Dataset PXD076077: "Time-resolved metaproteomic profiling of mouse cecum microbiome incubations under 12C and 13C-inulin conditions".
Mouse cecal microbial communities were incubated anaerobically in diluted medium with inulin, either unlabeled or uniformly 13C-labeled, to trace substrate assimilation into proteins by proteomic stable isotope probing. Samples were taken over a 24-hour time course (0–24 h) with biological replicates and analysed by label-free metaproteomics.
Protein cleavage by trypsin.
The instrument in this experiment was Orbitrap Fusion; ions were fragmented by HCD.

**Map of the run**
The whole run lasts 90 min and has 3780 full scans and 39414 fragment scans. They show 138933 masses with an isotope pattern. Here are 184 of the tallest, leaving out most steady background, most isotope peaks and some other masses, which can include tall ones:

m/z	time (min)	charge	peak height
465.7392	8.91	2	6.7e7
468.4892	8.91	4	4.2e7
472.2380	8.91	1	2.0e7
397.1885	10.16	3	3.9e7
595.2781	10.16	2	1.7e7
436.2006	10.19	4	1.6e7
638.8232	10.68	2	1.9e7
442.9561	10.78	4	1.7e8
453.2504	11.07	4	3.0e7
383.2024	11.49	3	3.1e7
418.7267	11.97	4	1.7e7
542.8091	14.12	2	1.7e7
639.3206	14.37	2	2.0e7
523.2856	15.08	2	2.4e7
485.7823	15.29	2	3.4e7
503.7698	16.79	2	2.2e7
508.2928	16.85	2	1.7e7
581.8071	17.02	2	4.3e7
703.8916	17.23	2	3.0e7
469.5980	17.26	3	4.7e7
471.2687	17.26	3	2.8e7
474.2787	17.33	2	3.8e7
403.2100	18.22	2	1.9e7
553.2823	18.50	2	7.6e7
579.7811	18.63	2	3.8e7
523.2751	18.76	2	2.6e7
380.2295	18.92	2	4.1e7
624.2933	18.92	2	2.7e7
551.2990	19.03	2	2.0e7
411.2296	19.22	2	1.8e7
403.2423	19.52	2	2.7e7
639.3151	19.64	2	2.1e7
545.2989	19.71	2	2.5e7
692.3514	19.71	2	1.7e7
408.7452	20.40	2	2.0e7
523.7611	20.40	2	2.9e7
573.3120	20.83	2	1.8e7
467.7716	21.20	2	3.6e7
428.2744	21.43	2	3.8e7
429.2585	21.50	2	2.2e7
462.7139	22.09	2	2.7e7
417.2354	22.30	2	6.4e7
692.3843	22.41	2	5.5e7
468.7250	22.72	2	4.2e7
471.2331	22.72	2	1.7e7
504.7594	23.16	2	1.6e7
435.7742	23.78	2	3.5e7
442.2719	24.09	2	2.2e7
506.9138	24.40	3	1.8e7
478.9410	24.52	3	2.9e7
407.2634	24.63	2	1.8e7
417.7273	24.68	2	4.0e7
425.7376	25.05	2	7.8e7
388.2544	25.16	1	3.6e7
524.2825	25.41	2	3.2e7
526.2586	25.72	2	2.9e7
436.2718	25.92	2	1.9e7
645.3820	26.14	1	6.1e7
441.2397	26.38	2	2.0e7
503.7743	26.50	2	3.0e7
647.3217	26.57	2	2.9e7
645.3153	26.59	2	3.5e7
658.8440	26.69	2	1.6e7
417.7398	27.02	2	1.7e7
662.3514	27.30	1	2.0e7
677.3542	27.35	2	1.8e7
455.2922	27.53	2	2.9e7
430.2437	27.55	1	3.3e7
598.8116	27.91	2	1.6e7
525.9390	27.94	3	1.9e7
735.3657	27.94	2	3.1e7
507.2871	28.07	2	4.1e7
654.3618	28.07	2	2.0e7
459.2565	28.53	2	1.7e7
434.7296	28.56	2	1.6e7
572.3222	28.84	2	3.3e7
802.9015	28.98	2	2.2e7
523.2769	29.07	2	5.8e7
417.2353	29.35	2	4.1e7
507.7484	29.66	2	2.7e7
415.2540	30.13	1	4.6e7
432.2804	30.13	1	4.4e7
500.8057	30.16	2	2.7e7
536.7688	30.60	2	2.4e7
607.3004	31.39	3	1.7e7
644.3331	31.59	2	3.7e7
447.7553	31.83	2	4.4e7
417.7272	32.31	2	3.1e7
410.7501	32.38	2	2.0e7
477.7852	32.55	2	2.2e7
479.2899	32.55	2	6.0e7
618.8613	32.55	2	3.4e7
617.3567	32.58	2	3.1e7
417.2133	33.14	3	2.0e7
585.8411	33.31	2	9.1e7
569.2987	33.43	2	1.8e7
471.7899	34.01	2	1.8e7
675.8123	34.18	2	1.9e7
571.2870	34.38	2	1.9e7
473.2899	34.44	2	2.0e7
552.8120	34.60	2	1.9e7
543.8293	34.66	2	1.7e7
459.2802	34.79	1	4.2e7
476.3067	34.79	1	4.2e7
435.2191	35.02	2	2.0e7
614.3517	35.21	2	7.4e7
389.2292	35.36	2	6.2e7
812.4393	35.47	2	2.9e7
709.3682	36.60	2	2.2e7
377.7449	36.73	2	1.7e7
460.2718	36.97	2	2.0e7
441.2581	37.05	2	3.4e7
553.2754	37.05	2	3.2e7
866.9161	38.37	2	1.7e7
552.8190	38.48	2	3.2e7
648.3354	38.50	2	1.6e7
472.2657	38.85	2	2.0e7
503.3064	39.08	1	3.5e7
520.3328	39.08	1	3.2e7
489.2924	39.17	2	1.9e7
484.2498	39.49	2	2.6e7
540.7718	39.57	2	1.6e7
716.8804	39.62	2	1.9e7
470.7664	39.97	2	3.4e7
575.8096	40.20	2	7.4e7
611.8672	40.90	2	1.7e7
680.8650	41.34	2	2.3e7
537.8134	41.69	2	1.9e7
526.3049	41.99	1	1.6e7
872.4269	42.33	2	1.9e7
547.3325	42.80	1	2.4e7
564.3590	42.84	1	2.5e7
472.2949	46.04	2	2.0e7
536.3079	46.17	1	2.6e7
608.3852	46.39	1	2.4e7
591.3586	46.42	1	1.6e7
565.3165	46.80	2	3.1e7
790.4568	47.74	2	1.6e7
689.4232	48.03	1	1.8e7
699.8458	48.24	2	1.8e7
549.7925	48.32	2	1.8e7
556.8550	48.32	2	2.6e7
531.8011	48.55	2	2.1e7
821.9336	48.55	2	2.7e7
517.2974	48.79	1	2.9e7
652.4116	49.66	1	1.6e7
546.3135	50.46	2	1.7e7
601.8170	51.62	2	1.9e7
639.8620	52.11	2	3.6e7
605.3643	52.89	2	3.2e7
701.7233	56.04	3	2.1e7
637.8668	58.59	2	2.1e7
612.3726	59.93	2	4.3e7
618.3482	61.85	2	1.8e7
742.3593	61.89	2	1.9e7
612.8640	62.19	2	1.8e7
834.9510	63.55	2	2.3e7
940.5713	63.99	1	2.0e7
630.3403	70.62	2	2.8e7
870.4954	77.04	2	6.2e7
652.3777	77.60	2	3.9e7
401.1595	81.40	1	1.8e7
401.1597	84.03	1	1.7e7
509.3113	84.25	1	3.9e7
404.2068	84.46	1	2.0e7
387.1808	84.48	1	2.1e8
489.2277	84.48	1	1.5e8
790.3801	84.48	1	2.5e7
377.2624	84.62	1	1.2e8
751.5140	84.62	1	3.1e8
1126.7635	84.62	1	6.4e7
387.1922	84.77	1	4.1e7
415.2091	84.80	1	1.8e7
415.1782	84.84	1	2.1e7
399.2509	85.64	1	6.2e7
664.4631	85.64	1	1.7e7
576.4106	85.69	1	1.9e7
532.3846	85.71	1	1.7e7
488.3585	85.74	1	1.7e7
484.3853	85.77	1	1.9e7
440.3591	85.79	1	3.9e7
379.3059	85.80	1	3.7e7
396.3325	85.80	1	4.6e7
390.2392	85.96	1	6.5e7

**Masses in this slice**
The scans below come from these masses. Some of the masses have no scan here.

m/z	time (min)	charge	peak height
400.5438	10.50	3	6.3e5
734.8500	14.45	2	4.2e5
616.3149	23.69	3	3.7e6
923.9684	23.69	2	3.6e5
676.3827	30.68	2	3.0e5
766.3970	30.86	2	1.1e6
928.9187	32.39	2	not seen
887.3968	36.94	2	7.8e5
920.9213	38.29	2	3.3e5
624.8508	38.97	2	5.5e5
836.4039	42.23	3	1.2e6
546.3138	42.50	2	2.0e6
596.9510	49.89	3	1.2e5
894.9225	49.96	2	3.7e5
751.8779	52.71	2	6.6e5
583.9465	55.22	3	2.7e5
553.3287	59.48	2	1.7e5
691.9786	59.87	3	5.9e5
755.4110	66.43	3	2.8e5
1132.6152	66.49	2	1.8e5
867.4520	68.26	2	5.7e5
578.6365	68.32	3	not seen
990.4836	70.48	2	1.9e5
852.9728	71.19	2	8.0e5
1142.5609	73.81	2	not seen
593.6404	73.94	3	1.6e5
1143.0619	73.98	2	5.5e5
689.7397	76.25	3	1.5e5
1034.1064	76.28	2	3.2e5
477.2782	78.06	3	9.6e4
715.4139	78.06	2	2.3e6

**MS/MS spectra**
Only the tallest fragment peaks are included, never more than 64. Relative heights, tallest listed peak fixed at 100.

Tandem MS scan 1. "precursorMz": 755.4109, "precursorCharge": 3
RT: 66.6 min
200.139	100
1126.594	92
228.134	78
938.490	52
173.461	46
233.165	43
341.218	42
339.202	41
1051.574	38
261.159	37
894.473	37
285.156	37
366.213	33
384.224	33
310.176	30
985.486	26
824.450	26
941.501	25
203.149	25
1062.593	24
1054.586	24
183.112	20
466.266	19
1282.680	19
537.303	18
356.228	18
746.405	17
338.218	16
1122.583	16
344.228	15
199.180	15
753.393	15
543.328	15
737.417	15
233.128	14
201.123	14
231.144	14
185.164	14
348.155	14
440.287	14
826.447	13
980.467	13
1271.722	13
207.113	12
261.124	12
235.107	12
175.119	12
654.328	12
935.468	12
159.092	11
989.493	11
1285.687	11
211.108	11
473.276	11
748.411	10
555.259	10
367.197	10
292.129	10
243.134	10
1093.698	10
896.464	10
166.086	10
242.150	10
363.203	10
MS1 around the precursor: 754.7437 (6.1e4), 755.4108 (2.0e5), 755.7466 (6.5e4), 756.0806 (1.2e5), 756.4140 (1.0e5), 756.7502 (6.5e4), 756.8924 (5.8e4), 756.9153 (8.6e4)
Candidate: NIIVGQSGGPTSVINSSLAGVYK isolated at M+3 - 99%
Marked peaks: 310.176 [y2 +YK]; 466.266 [y4 +GV]; 537.303 [y5 +A]; 737.417 [y7 +SL]; 824.450 [y8 +S]; 938.490 [y9 +N]; 1051.574 [y10 +I]; 228.134 [b2 +NI]; 341.218 [b3 +I]; 440.287 [b4 +V]; 826.447 [b9]; 211.108 [b2-NH3]; 200.139 [a2]; 748.411 [precursor-H2O 3+]; 242.150 [internal LAG]; 285.156 [internal VGQ]

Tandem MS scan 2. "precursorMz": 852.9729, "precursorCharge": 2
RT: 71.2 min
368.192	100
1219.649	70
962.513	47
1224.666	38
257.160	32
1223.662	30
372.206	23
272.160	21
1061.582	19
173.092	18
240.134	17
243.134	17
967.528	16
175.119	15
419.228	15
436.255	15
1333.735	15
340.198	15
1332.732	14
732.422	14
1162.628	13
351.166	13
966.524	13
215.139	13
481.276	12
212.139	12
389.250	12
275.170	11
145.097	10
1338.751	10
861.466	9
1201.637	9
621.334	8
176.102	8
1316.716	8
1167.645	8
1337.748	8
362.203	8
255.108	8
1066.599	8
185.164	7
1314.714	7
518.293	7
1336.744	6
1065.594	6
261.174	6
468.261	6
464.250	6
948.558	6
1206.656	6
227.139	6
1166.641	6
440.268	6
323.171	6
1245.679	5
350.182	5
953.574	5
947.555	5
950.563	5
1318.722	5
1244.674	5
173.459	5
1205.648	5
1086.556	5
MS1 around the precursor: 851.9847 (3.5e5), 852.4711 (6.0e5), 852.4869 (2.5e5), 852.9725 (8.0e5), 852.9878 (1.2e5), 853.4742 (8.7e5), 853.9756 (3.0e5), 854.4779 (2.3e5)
Candidate: LN[+0.9840]QIGTITETLETIR isolated at M+2 - 35%; LNQIGTITETLETIR isolated at M+3 - 30%; anything else - 35%
Marked peaks under the best match: 175.119 [y1 +R]; 389.250 [y3 +TI]; 518.293 [y4 +E]; 732.422 [y6 +TL]; 861.466 [y7 +E]; 962.513 [y8 +T]

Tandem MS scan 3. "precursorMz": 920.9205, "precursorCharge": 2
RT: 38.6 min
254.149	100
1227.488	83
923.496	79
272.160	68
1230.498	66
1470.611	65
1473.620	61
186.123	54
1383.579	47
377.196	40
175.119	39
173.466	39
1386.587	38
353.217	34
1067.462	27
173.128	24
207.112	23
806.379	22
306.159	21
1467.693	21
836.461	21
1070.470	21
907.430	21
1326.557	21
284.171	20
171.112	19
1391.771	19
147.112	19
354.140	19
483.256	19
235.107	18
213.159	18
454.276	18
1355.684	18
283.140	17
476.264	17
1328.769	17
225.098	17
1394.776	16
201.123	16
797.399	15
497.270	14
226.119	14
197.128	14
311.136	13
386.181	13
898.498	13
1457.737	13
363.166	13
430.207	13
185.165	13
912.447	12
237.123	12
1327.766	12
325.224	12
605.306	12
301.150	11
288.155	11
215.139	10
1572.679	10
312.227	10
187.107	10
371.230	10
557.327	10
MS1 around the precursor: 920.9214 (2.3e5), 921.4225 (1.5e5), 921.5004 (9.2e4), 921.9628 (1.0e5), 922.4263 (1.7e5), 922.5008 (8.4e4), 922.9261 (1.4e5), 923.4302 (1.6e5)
Candidate: GITVSGVC[+57.0215]C[+57.0215]TSNEVAMR - 99%
Marked peaks: 175.119 [y1 +R]; 306.159 [y2 +M]; 377.196 [y3 +A]; 476.264 [y4 +V]; 605.306 [y5 +E]; 806.379 [y7 +SN]; 907.430 [y8 +T]; 1067.462 [y9 +C[+57.0215]]; 1227.488 [y10 +C[+57.0215]]; 1326.557 [y11 +V]; 1383.579 [y12 +G]; 1470.611 [y13 +S]; 171.112 [b2 +GI]; 272.160 [b3 +T]; 371.230 [b4 +V]; 254.149 [b3-H2O]; 353.217 [b4-H2O]; 497.270 [b6-H2O]; 173.128 [internal TV-CO]; 187.107 [internal VS]; 197.128 [internal IT-H2O]; 201.123 [internal TV]; 215.139 [internal IT]; 288.155 [internal TVS]

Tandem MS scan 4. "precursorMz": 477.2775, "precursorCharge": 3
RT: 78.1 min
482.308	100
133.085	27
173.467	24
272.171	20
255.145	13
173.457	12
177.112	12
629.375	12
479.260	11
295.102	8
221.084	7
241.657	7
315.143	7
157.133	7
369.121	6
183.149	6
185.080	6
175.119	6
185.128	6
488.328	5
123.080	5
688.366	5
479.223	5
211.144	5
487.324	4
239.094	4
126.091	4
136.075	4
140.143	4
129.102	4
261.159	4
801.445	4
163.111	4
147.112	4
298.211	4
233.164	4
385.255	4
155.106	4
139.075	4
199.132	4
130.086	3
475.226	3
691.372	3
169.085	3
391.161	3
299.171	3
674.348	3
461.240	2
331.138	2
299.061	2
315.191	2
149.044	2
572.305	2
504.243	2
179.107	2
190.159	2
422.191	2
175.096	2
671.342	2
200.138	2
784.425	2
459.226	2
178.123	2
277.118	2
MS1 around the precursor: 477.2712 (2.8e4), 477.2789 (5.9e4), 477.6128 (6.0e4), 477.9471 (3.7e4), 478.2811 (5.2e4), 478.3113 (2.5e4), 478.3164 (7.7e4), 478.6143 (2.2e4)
Candidate: LALFENLFPIPR - 99%
Marked peaks: 175.119 [y1 +R]; 272.171 [y2 +P]; 385.255 [y3 +I]; 482.308 [y4 +P]; 241.657 [y4 2+]; 629.375 [y5 +F]; 315.191 [y5 2+]; 185.128 [b2 +LA]; 298.211 [b3 +L]; 688.366 [b6 +FEN]; 801.445 [b7 +L]; 255.145 [y2-NH3]; 671.342 [b6-NH3]; 784.425 [b7-NH3]; 157.133 [a2]; 183.149 [internal PI-CO]; 211.144 [internal PI]; 233.164 [internal LF-CO]; 261.159 [internal LF]; 277.118 [internal FE]; 391.161 [internal FEN]; 461.240 [internal ALFE]; 504.243 [internal LFEN]

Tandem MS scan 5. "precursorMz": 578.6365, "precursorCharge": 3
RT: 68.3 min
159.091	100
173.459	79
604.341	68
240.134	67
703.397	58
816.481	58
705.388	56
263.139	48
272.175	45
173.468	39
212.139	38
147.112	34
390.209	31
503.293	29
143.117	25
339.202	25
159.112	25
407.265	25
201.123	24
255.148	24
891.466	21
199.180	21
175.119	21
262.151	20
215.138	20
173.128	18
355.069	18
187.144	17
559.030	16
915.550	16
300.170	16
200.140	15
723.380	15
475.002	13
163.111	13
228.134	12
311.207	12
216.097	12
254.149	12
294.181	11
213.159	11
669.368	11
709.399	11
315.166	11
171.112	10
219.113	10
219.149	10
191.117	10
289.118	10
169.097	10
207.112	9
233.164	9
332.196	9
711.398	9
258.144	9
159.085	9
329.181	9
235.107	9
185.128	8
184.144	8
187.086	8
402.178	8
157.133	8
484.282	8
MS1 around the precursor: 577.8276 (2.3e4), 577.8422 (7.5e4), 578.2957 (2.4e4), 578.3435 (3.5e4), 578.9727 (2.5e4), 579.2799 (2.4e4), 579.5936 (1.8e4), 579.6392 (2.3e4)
Candidate: WLGGTLTNWTTIQSR - 99%
Marked peaks: 175.119 [y1 +R]; 262.151 [y2 +S]; 390.209 [y3 +Q]; 503.293 [y4 +I]; 604.341 [y5 +T]; 705.388 [y6 +T]; 891.466 [y7 +W]; 300.170 [b2 +WL]; 272.175 [a2]; 216.097 [internal GGT]; 228.134 [internal LGG]; 329.181 [internal LTN]; 402.178 [internal TNW]; 159.091 [Imm-W]

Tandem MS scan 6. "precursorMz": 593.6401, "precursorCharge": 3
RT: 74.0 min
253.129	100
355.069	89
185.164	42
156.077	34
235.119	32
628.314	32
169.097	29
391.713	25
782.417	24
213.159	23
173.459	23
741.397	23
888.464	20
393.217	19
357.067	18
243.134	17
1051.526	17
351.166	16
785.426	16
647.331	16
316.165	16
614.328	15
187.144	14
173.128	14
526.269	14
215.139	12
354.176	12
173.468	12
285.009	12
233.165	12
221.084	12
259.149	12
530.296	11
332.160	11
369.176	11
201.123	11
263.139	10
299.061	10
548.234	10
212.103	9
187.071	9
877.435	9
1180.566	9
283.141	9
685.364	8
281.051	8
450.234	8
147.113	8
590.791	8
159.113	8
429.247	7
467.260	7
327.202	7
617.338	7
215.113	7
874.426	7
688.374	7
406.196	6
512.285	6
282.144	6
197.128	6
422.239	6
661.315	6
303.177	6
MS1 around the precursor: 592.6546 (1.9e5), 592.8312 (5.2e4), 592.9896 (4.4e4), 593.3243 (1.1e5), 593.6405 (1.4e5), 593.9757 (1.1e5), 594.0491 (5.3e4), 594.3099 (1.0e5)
Candidate: EGLSVLEYFISTHGAR - 99%
Marked peaks: 303.177 [y3 +GAR]; 628.314 [y6 +STH]; 741.397 [y7 +I]; 888.464 [y8 +F]; 1051.526 [y9 +Y]; 526.269 [y9 2+]; 1180.566 [y10 +E]; 590.791 [y10 2+]; 647.331 [y11 2+ +L]; 187.071 [b2 +EG]; 282.144 [b3-H2O]; 369.176 [b4-H2O]

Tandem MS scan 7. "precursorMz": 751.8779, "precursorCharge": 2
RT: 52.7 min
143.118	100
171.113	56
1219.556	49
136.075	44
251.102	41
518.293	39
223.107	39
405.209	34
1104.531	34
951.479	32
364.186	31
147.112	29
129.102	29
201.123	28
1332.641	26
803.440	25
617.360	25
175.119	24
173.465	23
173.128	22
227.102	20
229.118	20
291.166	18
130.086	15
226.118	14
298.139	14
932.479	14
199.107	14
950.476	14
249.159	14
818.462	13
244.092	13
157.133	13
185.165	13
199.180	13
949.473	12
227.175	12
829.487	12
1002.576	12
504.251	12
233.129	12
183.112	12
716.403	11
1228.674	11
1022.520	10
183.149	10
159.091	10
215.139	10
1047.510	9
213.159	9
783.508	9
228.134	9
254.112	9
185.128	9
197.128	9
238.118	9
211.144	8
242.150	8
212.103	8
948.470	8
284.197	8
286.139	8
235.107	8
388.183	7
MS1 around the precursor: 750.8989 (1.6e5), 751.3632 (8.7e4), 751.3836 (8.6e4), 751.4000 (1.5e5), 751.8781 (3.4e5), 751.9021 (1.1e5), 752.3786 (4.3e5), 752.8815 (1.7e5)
Candidate: AVLDGDEWVLNGSK - 99%
Marked peaks: 147.112 [y1 +K]; 291.166 [y3 +GS]; 405.209 [y4 +N]; 518.293 [y5 +L]; 617.360 [y6 +V]; 803.440 [y7 +W]; 932.479 [y8 +E]; 1047.510 [y9 +D]; 1104.531 [y10 +G]; 1219.556 [y11 +D]; 1332.641 [y12 +L]; 171.113 [b2 +AV]; 284.197 [b3 +L]; 129.102 [y1-H2O]; 130.086 [y1-NH3]; 388.183 [y4-NH3]; 143.118 [a2]; 185.165 [internal VL-CO]; 201.123 [internal LD-CO]; 213.159 [internal VL]; 228.134 [internal LN]; 229.118 [internal LD]; 286.139 [internal LDG]; 159.091 [Imm-W]

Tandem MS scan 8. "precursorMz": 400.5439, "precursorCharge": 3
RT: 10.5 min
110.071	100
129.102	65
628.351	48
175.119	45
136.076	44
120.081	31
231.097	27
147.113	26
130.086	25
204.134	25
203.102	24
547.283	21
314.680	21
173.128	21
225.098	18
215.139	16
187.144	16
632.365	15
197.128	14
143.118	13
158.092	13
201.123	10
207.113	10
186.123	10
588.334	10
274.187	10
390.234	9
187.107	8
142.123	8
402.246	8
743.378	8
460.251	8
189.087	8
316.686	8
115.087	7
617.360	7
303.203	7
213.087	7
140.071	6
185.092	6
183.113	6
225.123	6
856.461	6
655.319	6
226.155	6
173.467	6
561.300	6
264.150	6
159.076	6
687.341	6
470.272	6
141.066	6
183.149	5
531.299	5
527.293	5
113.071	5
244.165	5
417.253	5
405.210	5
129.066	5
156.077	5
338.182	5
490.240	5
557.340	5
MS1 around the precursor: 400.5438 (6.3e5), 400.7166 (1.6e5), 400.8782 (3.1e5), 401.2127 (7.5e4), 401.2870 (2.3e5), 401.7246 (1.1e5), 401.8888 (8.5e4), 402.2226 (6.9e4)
Candidate: HSITSFHSVGK - 99%
Marked peaks: 147.113 [y1 +K]; 204.134 [y2 +G]; 303.203 [y3 +V]; 390.234 [y4 +S]; 527.293 [y5 +H]; 264.150 [y5 2+]; 225.098 [b2 +HS]; 338.182 [b3 +I]; 129.102 [y1-H2O]; 130.086 [y1-NH3]; 186.123 [y2-H2O]; 187.107 [y2-NH3]; 743.378 [y7-H2O]; 655.319 [b6-H2O]; 110.071 [Imm-H]; 120.081 [Imm-F]

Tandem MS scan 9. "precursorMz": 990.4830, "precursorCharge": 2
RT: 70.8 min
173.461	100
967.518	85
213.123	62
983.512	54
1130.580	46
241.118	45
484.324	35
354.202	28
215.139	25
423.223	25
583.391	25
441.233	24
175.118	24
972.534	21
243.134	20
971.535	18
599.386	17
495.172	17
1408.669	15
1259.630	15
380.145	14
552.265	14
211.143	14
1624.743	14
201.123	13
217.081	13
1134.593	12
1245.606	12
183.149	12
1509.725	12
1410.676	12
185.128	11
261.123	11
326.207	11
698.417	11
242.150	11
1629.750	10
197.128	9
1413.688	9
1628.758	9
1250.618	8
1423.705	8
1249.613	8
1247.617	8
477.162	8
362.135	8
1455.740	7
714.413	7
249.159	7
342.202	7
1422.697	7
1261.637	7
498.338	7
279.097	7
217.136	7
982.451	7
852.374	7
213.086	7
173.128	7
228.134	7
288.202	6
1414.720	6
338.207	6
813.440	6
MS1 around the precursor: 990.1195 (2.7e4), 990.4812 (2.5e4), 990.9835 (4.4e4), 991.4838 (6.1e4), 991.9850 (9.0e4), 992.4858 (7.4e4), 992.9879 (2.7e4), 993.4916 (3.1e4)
Candidate: DLLTEYDYPGDDVPVIR - 99%
Marked peaks: 175.118 [y1 +R]; 288.202 [y2 +I]; 484.324 [y4 +PV]; 583.391 [y5 +V]; 698.417 [y6 +D]; 813.440 [y7 +D]; 967.518 [y9 +PG]; 1130.580 [y10 +Y]; 1245.606 [y11 +D]; 1408.669 [y12 +Y]; 342.202 [b3 +DLL]; 201.123 [a2]

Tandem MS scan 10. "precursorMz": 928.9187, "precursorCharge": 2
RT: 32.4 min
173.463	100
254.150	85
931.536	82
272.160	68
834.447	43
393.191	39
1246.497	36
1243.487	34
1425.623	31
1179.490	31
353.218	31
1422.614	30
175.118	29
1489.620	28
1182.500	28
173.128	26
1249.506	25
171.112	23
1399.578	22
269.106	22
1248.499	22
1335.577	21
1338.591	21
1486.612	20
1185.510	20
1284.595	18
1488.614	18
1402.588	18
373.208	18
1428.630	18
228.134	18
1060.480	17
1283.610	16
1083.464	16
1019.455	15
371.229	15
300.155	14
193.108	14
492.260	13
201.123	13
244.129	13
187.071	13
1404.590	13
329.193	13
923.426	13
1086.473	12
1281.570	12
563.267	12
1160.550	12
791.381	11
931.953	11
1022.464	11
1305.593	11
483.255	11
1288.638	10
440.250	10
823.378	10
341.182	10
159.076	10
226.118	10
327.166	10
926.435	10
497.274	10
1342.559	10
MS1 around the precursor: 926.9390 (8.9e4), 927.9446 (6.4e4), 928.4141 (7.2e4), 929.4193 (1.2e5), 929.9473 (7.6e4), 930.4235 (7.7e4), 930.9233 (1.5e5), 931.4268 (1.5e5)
Relative to scan 3, this peptide measures about 16.00 Da heavier. The peaks in common include scan 3's b2, b3, b4 and y1. Shifted by that mass: scan 3's y3 to 393.191, y4 to 492.260, y8 to 923.426, y9 to 1083.464, y10 to 1243.487.
Candidate: GITVSGVC[+57.0215]C[+57.0215]TSNEVAM[+15.9949]R - 99%
Marked peaks: 175.118 [y1 +R]; 393.191 [y3 +AM[+15.9949]]; 492.260 [y4 +V]; 923.426 [y8]; 1083.464 [y9 +C[+57.0215]]; 1243.487 [y10 +C[+57.0215]]; 1342.559 [y11 +V]; 1399.578 [y12 +G]; 1486.612 [y13 +S]; 171.112 [b2 +GI]; 272.160 [b3 +T]; 371.229 [b4 +V]; 329.193 [y3-CH4SO]; 1019.455 [y9-CH4SO]; 1179.490 [y10-CH4SO]; 1335.577 [y12-CH4SO]; 1422.614 [y13-CH4SO]; 254.150 [b3-H2O]; 353.218 [b4-H2O]; 440.250 [b5-H2O]; 497.274 [b6-H2O]; 226.118 [internal VSG-H2O]; 244.129 [internal VSG]; 300.155 [internal EVA]

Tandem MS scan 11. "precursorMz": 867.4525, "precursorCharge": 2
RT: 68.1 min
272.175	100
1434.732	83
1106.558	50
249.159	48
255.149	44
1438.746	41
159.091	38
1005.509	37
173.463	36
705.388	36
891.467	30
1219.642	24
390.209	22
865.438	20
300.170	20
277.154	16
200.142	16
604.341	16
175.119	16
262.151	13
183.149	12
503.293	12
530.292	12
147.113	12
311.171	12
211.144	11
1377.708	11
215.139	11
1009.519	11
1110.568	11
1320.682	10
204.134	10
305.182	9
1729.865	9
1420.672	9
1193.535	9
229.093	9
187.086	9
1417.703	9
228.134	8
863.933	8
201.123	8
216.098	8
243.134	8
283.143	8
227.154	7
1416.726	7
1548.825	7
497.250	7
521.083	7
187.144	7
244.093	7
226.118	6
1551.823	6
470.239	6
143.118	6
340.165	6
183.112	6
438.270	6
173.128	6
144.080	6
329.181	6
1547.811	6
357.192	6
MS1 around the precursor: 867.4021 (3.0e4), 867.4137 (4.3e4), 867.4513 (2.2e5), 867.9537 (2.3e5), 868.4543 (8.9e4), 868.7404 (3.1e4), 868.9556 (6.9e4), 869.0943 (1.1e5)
The same neutral mass as scan 5, at another charge and at about the same time. The peaks in common include that scan's b2, y1, y2, y3, y4, y5, y6 and y7.
Candidate: WLGGTLTNWTTIQSR - 99%
Marked peaks: 175.119 [y1 +R]; 262.151 [y2 +S]; 390.209 [y3 +Q]; 503.293 [y4 +I]; 604.341 [y5 +T]; 705.388 [y6 +T]; 891.467 [y7 +W]; 1005.509 [y8 +N]; 1106.558 [y9 +T]; 1219.642 [y10 +L]; 1320.682 [y11 +T]; 1377.708 [y12 +G]; 1434.732 [y13 +G]; 1547.811 [y14 +L]; 300.170 [b2 +WL]; 357.192 [b3 +G]; 1416.726 [y13-H2O]; 1417.703 [y13-NH3]; 497.250 [b5-H2O]; 272.175 [a2]; 187.144 [internal TL-CO]; 215.139 [internal TL]; 216.098 [internal TN]; 228.134 [internal LGG]; 311.171 [internal LTN-H2O]; 329.181 [internal LTN]; 159.091 [Imm-W]; 1548.825 [y14 isotope]

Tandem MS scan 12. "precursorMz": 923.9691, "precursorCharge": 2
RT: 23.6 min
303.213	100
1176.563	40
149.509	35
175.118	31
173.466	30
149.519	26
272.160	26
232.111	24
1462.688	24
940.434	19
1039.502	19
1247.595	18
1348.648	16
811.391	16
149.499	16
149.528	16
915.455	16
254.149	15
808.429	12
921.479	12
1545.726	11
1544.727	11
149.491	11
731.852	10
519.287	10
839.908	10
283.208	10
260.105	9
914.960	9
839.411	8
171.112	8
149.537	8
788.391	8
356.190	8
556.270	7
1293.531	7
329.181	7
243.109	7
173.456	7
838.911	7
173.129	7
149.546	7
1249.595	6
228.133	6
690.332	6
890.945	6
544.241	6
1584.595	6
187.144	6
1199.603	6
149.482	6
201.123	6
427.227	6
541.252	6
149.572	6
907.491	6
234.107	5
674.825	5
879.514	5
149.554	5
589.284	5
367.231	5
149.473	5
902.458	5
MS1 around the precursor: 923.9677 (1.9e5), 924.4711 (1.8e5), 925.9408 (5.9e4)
Candidate: GITINTAHVEYETKN[+0.9840]R - 90%
Marked peaks: 175.118 [y1 +R]; 519.287 [y4 +TKN[+0.9840]]; 811.391 [y6 +YE]; 940.434 [y7 +E]; 1039.502 [y8 +V]; 1176.563 [y9 +H]; 1247.595 [y10 +A]; 1348.648 [y11 +T]; 674.825 [y11 2+]; 1462.688 [y12 +N]; 731.852 [y12 2+]; 788.391 [y13 2+ +I]; 838.911 [y14 2+ +T]; 171.112 [b2 +GI]; 272.160 [b3 +T]; 808.429 [b8]; 907.491 [b9 +V]; 1199.603 [b11 +EY]; 254.149 [b3-H2O]; 367.231 [b4-H2O]; 914.960 [precursor-H2O 2+]; 915.455 [precursor-NH3 2+]; 329.181 [internal TIN]; 839.411 [y14 2+ isotope]; 839.908 [y14 2+ 2nd isotope]

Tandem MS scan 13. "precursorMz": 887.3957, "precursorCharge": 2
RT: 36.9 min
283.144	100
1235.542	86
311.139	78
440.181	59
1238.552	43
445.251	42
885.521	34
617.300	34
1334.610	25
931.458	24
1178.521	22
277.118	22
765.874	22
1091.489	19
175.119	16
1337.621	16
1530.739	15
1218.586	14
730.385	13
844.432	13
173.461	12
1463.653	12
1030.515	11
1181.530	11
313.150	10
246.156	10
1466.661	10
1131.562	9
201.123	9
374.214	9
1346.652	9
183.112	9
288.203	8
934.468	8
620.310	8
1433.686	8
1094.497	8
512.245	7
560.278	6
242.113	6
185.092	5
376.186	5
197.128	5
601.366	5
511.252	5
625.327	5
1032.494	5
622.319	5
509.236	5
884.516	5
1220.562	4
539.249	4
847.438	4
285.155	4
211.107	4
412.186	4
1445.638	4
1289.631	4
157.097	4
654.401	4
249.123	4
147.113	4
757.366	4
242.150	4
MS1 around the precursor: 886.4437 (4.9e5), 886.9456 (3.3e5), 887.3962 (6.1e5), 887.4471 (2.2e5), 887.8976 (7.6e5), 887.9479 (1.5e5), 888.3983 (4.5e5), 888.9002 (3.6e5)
Candidate: YFEVGSC[+57.0215]SNLGDAQAR - 99%
Marked peaks: 175.119 [y1 +R]; 246.156 [y2 +A]; 374.214 [y3 +Q]; 445.251 [y4 +A]; 560.278 [y5 +D]; 617.300 [y6 +G]; 730.385 [y7 +L]; 844.432 [y8 +N]; 931.458 [y9 +S]; 1091.489 [y10 +C[+57.0215]]; 1178.521 [y11 +S]; 1235.542 [y12 +G]; 1334.610 [y13 +V]; 1463.653 [y14 +E]; 311.139 [b2 +YF]; 440.181 [b3 +E]; 539.249 [b4 +V]; 1445.638 [y14-H2O]; 283.144 [a2]; 412.186 [a3]; 511.252 [a4]; 157.097 [internal VG]; 249.123 [internal FE-CO]; 277.118 [internal FE]; 285.155 [internal NLG]; 376.186 [internal FEV]
Apparently also in the isolation window: AAVPSGASTGENEAIELR, 2+, precursor 886.45. Ions: 242.150 [b3]; 288.203 [y2]; 601.366 [y5]; 1030.515 [y9]; 1131.562 [y10]; 1289.631 [y12]; 1346.652 [y13]; 1433.686 [y14]; 1530.739 [y15]

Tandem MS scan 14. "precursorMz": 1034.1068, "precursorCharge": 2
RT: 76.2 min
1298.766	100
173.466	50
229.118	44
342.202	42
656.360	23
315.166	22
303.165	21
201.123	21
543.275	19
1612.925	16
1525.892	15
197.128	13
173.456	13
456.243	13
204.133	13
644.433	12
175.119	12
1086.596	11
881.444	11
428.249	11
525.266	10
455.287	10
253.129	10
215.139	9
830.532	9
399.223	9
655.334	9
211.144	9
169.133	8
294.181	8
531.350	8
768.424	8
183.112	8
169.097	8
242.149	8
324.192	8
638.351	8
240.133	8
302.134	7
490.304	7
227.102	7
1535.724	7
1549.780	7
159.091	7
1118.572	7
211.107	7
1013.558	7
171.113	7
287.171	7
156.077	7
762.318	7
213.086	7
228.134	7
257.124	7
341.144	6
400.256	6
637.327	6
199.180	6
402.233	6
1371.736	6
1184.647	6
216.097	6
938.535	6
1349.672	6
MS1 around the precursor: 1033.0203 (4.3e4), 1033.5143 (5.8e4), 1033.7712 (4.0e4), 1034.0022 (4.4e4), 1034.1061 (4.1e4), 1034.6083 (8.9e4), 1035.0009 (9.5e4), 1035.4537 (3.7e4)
Candidate: EVIISGGIPATAQSVILGITK - 90%
Marked peaks: 531.350 [y5]; 644.433 [y6 +I]; 830.532 [y8 +SV]; 1298.766 [y13]; 1525.892 [y16 +GGI]; 1612.925 [y17 +S]; 229.118 [b2 +EV]; 342.202 [b3 +I]; 455.287 [b4 +I]; 656.360 [b7 +SGG]; 400.256 [y4-H2O]; 211.107 [b2-H2O]; 324.192 [b3-H2O]; 638.351 [b7-H2O]; 201.123 [a2]; 169.097 [internal PA]; 171.113 [internal GI]; 197.128 [internal IT-H2O]; 211.144 [internal IP]; 215.139 [internal IT]; 216.097 [internal QS]; 228.134 [internal GGI]; 315.166 [internal QSV]; 428.249 [internal QSVI]

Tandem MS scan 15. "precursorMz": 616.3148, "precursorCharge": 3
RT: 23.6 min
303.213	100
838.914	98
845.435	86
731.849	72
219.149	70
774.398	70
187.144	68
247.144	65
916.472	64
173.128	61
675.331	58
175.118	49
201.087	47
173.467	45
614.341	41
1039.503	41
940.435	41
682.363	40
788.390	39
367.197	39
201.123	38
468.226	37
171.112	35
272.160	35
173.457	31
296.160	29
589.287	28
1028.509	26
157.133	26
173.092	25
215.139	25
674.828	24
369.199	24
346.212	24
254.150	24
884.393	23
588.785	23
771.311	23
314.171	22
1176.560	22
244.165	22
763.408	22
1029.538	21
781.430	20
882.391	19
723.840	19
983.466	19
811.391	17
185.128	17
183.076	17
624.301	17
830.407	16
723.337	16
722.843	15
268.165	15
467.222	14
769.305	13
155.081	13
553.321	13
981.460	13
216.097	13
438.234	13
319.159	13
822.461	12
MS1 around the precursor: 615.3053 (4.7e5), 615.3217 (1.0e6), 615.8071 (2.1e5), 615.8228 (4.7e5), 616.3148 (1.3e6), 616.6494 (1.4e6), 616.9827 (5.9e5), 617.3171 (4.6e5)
The same neutral mass as scan 12, in a different charge state and at about the same time. Recurring here: scan 12's y6, y7, y8, y9, y11 2+, y12 2+, y13 2+ and y14 2+.
Candidate: GITINTAHVEYETKN[+0.9840]R - 95%
Marked peaks: 175.118 [y1 +R]; 811.391 [y6]; 940.435 [y7 +E]; 1039.503 [y8 +V]; 1176.560 [y9 +H]; 588.785 [y9 2+]; 624.301 [y10 2+ +A]; 674.828 [y11 2+ +T]; 731.849 [y12 2+ +N]; 788.390 [y13 2+ +I]; 838.914 [y14 2+ +T]; 171.112 [b2 +GI]; 272.160 [b3 +T]; 722.843 [y12-H2O 2+]; 723.337 [y12-NH3 2+]; 830.407 [y14-NH3 2+]; 254.150 [b3-H2O]; 244.165 [a3]; 589.287 [y9 2+ isotope]; 723.840 [y12-NH3 2+ isotope]

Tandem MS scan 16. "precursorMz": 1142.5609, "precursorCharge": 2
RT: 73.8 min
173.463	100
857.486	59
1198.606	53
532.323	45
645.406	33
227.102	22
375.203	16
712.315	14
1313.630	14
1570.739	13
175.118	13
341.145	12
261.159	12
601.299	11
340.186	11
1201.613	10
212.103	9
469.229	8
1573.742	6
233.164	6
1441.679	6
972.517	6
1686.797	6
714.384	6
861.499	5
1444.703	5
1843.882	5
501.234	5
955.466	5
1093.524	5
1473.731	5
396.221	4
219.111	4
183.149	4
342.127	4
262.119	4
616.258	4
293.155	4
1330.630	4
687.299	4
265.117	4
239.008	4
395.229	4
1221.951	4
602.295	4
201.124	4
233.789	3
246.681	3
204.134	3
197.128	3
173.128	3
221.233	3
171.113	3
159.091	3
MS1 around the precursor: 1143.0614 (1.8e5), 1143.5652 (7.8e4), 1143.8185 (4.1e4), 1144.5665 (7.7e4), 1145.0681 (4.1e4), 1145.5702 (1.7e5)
Candidate: LFNPEIEQDPEDPDIPFIR - 99%
Marked peaks: 175.118 [y1 +R]; 532.323 [y4 +PFI]; 645.406 [y5 +I]; 857.486 [y7 +PD]; 972.517 [y8 +D]; 1198.606 [y10 +PE]; 1313.630 [y11 +D]; 1441.679 [y12 +Q]; 1570.739 [y13 +E]; 955.466 [y16 2+ +PEI]; 261.159 [b2 +LF]; 375.203 [b3 +N]; 601.299 [b5 +PE]; 714.384 [b6 +I]; 233.164 [a2]; 212.103 [internal NP]; 227.102 [internal PE]; 262.119 [internal FN]; 340.186 [internal PEI]; 341.145 [internal NPE]; 342.127 [internal DPE]; 469.229 [internal PEIE]; 712.315 [internal PEIEQD]

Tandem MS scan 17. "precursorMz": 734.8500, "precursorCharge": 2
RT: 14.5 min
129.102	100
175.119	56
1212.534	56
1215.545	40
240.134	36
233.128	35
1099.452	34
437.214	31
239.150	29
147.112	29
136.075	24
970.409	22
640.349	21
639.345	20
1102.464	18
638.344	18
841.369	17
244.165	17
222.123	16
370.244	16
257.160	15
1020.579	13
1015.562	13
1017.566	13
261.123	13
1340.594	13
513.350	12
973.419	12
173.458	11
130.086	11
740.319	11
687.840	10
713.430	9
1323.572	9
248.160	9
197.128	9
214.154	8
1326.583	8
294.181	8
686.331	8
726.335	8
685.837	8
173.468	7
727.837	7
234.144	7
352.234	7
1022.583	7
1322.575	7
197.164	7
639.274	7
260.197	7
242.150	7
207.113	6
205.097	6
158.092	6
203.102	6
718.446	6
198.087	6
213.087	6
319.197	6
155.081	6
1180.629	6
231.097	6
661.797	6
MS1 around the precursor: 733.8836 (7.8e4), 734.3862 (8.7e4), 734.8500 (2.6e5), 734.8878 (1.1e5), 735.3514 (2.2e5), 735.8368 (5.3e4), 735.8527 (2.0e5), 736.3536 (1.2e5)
Candidate: KQIEETTSDFDR - 99%
Marked peaks: 175.119 [y1 +R]; 437.214 [y3 +FD]; 639.274 [y5 +SD]; 740.319 [y6 +T]; 841.369 [y7 +T]; 970.409 [y8 +E]; 1099.452 [y9 +E]; 1212.534 [y10 +I]; 1340.594 [y11 +Q]; 257.160 [b2 +KQ]; 370.244 [b3 +I]; 158.092 [y1-NH3]; 1322.575 [y11-H2O]; 1323.572 [y11-NH3]; 661.797 [y11-H2O 2+]; 239.150 [b2-H2O]; 240.134 [b2-NH3]; 352.234 [b3-H2O]; 726.335 [precursor-NH3 2+]

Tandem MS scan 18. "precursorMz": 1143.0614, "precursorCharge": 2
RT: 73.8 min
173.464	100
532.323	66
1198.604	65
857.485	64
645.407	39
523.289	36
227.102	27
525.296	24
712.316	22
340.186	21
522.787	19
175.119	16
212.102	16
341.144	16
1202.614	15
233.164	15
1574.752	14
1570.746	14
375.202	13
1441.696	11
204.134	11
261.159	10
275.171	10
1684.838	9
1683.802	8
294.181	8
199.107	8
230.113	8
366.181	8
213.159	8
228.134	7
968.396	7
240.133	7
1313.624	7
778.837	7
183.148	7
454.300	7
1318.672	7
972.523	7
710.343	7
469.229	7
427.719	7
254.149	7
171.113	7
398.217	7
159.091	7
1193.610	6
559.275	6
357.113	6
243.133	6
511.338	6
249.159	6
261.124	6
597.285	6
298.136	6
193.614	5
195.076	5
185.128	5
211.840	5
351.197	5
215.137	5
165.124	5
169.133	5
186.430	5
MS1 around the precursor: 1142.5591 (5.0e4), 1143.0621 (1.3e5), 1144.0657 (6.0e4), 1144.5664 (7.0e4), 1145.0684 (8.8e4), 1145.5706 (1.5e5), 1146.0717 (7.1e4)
Candidate: LFNPEIEQDPEDPDIPFIR isolated at M+1 - 99%
Marked peaks: 175.119 [y1 +R]; 532.323 [y4 +PFI]; 645.407 [y5 +I]; 857.485 [y7 +PD]; 972.523 [y8 +D]; 1198.604 [y10 +PE]; 1313.624 [y11 +D]; 1441.696 [y12 +Q]; 1570.746 [y13 +E]; 1683.802 [y14 +I]; 261.159 [b2 +LF]; 375.202 [b3 +N]; 233.164 [a2]; 340.186 [internal PEI]; 341.144 [internal NPE]; 469.229 [internal PEIE]; 597.285 [internal PEIEQ]; 712.316 [internal PEIEQD]

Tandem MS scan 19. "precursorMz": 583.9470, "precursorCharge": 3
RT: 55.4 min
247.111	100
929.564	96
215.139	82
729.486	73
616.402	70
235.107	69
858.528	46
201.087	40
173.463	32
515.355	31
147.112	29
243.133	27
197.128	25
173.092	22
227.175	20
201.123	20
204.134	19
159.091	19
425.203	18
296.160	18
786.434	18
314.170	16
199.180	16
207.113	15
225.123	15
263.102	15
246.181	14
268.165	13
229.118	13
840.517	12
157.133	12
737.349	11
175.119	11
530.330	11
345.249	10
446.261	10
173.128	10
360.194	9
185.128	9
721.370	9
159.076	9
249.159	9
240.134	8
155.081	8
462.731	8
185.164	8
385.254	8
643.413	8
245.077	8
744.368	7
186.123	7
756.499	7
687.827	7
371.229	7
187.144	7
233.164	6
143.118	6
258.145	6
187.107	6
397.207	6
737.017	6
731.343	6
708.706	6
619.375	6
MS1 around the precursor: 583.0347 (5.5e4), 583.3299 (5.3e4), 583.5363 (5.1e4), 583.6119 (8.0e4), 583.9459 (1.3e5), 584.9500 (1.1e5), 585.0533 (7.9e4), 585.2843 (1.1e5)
Candidate: DFLDLDEDPKDLGEK isolated at M+1 - 65%; anything else - 35%
Marked peaks: 147.112 [y1 +K]; 446.261 [y4 +LGE]; 786.434 [y7 +PKD]; 263.102 [b2 +DF]; 258.145 [y2-H2O]; 235.107 [a2]

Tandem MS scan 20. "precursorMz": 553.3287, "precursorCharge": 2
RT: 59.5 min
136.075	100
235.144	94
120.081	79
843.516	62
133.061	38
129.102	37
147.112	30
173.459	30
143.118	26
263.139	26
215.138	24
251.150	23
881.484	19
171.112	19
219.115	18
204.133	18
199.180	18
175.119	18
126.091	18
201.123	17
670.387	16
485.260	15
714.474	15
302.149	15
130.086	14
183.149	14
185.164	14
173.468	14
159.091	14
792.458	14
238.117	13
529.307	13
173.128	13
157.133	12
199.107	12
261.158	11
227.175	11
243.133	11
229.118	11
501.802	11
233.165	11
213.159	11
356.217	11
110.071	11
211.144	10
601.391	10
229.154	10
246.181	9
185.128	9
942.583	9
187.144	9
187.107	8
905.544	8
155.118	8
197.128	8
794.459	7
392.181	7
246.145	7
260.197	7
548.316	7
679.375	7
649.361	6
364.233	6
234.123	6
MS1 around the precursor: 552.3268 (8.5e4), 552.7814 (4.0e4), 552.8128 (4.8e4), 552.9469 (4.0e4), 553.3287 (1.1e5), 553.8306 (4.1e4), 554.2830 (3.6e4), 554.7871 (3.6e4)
Candidate: no peptide assigned

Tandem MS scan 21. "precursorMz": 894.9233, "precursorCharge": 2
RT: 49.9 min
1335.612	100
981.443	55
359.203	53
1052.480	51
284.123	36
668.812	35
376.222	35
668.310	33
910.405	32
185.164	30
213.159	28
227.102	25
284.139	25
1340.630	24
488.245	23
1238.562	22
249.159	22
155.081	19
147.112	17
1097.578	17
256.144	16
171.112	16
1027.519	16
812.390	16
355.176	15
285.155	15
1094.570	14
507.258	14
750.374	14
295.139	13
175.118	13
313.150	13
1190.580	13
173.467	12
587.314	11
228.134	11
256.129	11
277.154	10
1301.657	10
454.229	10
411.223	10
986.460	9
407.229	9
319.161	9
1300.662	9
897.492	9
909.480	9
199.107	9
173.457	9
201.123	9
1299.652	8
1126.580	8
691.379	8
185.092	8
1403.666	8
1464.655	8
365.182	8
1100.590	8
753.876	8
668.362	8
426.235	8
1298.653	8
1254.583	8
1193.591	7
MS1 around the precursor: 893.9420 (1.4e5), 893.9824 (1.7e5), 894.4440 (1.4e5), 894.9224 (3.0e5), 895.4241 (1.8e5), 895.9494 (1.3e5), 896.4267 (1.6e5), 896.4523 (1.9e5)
Candidate: AVGPEPWAAC[+57.0215]YVEPSR - 99%
Marked peaks: 175.118 [y1 +R]; 359.203 [y3 +PS]; 488.245 [y4 +E]; 587.314 [y5 +V]; 750.374 [y6 +Y]; 910.405 [y7 +C[+57.0215]]; 981.443 [y8 +A]; 1052.480 [y9 +A]; 1238.562 [y10 +W]; 1335.612 [y11 +P]; 668.310 [y11 2+]; 1464.655 [y12 +E]; 171.112 [b2 +AV]; 228.134 [b3 +G]; 454.229 [b5 +PE]; 426.235 [a5]; 284.123 [internal GPE]; 355.176 [internal PWA]; 668.812 [y11 2+ isotope]

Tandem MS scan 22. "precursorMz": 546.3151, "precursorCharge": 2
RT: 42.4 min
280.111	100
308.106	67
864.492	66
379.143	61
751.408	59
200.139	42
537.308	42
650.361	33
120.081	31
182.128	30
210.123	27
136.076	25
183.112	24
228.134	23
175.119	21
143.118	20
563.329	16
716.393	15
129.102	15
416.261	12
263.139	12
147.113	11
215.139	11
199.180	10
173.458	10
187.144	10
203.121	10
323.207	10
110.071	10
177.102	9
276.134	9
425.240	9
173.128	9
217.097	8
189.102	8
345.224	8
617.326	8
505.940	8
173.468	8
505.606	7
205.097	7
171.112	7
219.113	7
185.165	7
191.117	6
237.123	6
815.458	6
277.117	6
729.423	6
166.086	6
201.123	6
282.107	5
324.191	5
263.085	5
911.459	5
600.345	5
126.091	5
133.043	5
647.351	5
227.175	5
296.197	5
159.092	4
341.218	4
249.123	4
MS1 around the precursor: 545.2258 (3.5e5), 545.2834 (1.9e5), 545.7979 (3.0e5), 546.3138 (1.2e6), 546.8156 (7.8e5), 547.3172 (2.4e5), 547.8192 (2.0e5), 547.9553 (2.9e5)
Candidate: QVITSFAGLR - 99%
Marked peaks: 175.119 [y1 +R]; 345.224 [y3 +GL]; 416.261 [y4 +A]; 563.329 [y5 +F]; 650.361 [y6 +S]; 751.408 [y7 +T]; 864.492 [y8 +I]; 228.134 [b2 +QV]; 341.218 [b3 +I]; 210.123 [b2-H2O]; 323.207 [b3-H2O]; 324.191 [b3-NH3]; 425.240 [b4-NH3]; 200.139 [a2]; 537.308 [precursor-H2O 2+]; 276.134 [internal FAG]; 120.081 [Imm-F]

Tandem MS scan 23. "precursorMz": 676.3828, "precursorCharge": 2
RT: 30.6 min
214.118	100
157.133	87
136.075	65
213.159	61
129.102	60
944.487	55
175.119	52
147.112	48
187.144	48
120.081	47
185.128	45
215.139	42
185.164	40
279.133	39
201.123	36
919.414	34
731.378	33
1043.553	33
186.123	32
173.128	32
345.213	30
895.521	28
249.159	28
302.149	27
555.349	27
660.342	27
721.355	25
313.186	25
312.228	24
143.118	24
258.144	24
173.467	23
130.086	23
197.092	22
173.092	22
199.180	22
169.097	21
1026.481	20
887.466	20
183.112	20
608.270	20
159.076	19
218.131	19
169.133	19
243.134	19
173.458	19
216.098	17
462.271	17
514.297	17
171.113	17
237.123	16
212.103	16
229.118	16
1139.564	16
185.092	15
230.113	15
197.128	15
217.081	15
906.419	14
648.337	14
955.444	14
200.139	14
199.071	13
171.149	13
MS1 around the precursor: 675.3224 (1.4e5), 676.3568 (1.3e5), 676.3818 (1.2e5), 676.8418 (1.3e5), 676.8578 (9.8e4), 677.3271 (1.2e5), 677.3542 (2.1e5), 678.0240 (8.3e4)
Candidate: TGAQVSGPVPLPTK - 90%
Marked peaks: 147.112 [y1 +K]; 345.213 [y3 +PT]; 555.349 [y5 +PL]; 895.521 [y9]; 159.076 [b2 +TG]; 230.113 [b3 +A]; 129.102 [y1-H2O]; 130.086 [y1-NH3]; 212.103 [b3-H2O]

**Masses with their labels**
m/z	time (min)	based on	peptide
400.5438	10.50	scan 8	HSITSFHSVGK
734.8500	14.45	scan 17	KQIEETTSDFDR
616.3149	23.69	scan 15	GITINTAHVEYETKN[+0.9840]R
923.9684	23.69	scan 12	GITINTAHVEYETKN[+0.9840]R
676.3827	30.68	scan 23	TGAQVSGPVPLPTK
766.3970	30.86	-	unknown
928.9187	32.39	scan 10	GITVSGVC[+57.0215]C[+57.0215]TSNEVAM[+15.9949]R
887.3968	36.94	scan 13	YFEVGSC[+57.0215]SNLGDAQAR
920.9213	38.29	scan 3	GITVSGVC[+57.0215]C[+57.0215]TSNEVAMR
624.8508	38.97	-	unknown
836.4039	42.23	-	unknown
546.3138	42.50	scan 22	QVITSFAGLR
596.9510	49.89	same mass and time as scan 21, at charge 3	AVGPEPWAAC[+57.0215]YVEPSR
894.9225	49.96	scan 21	AVGPEPWAAC[+57.0215]YVEPSR
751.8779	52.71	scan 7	AVLDGDEWVLNGSK
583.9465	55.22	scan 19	DFLDLDEDPKDLGEK isolated at M+1 (uncertain)
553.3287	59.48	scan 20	unknown
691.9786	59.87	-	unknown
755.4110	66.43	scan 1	NIIVGQSGGPTSVINSSLAGVYK isolated at M+3
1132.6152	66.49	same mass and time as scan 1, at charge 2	NIIVGQSGGPTSVINSSLAGVYK isolated at M+3
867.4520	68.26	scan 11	WLGGTLTNWTTIQSR
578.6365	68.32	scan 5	WLGGTLTNWTTIQSR
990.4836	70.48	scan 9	DLLTEYDYPGDDVPVIR
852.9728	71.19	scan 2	LN[+0.9840]QIGTITETLETIR isolated at M+2 (only a guess)
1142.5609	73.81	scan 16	LFNPEIEQDPEDPDIPFIR
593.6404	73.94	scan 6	EGLSVLEYFISTHGAR
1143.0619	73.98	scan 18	LFNPEIEQDPEDPDIPFIR isolated at M+1
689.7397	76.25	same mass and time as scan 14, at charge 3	EVIISGGIPATAQSVILGITK
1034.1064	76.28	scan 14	EVIISGGIPATAQSVILGITK
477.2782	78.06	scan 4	LALFENLFPIPR
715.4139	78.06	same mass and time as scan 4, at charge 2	LALFENLFPIPR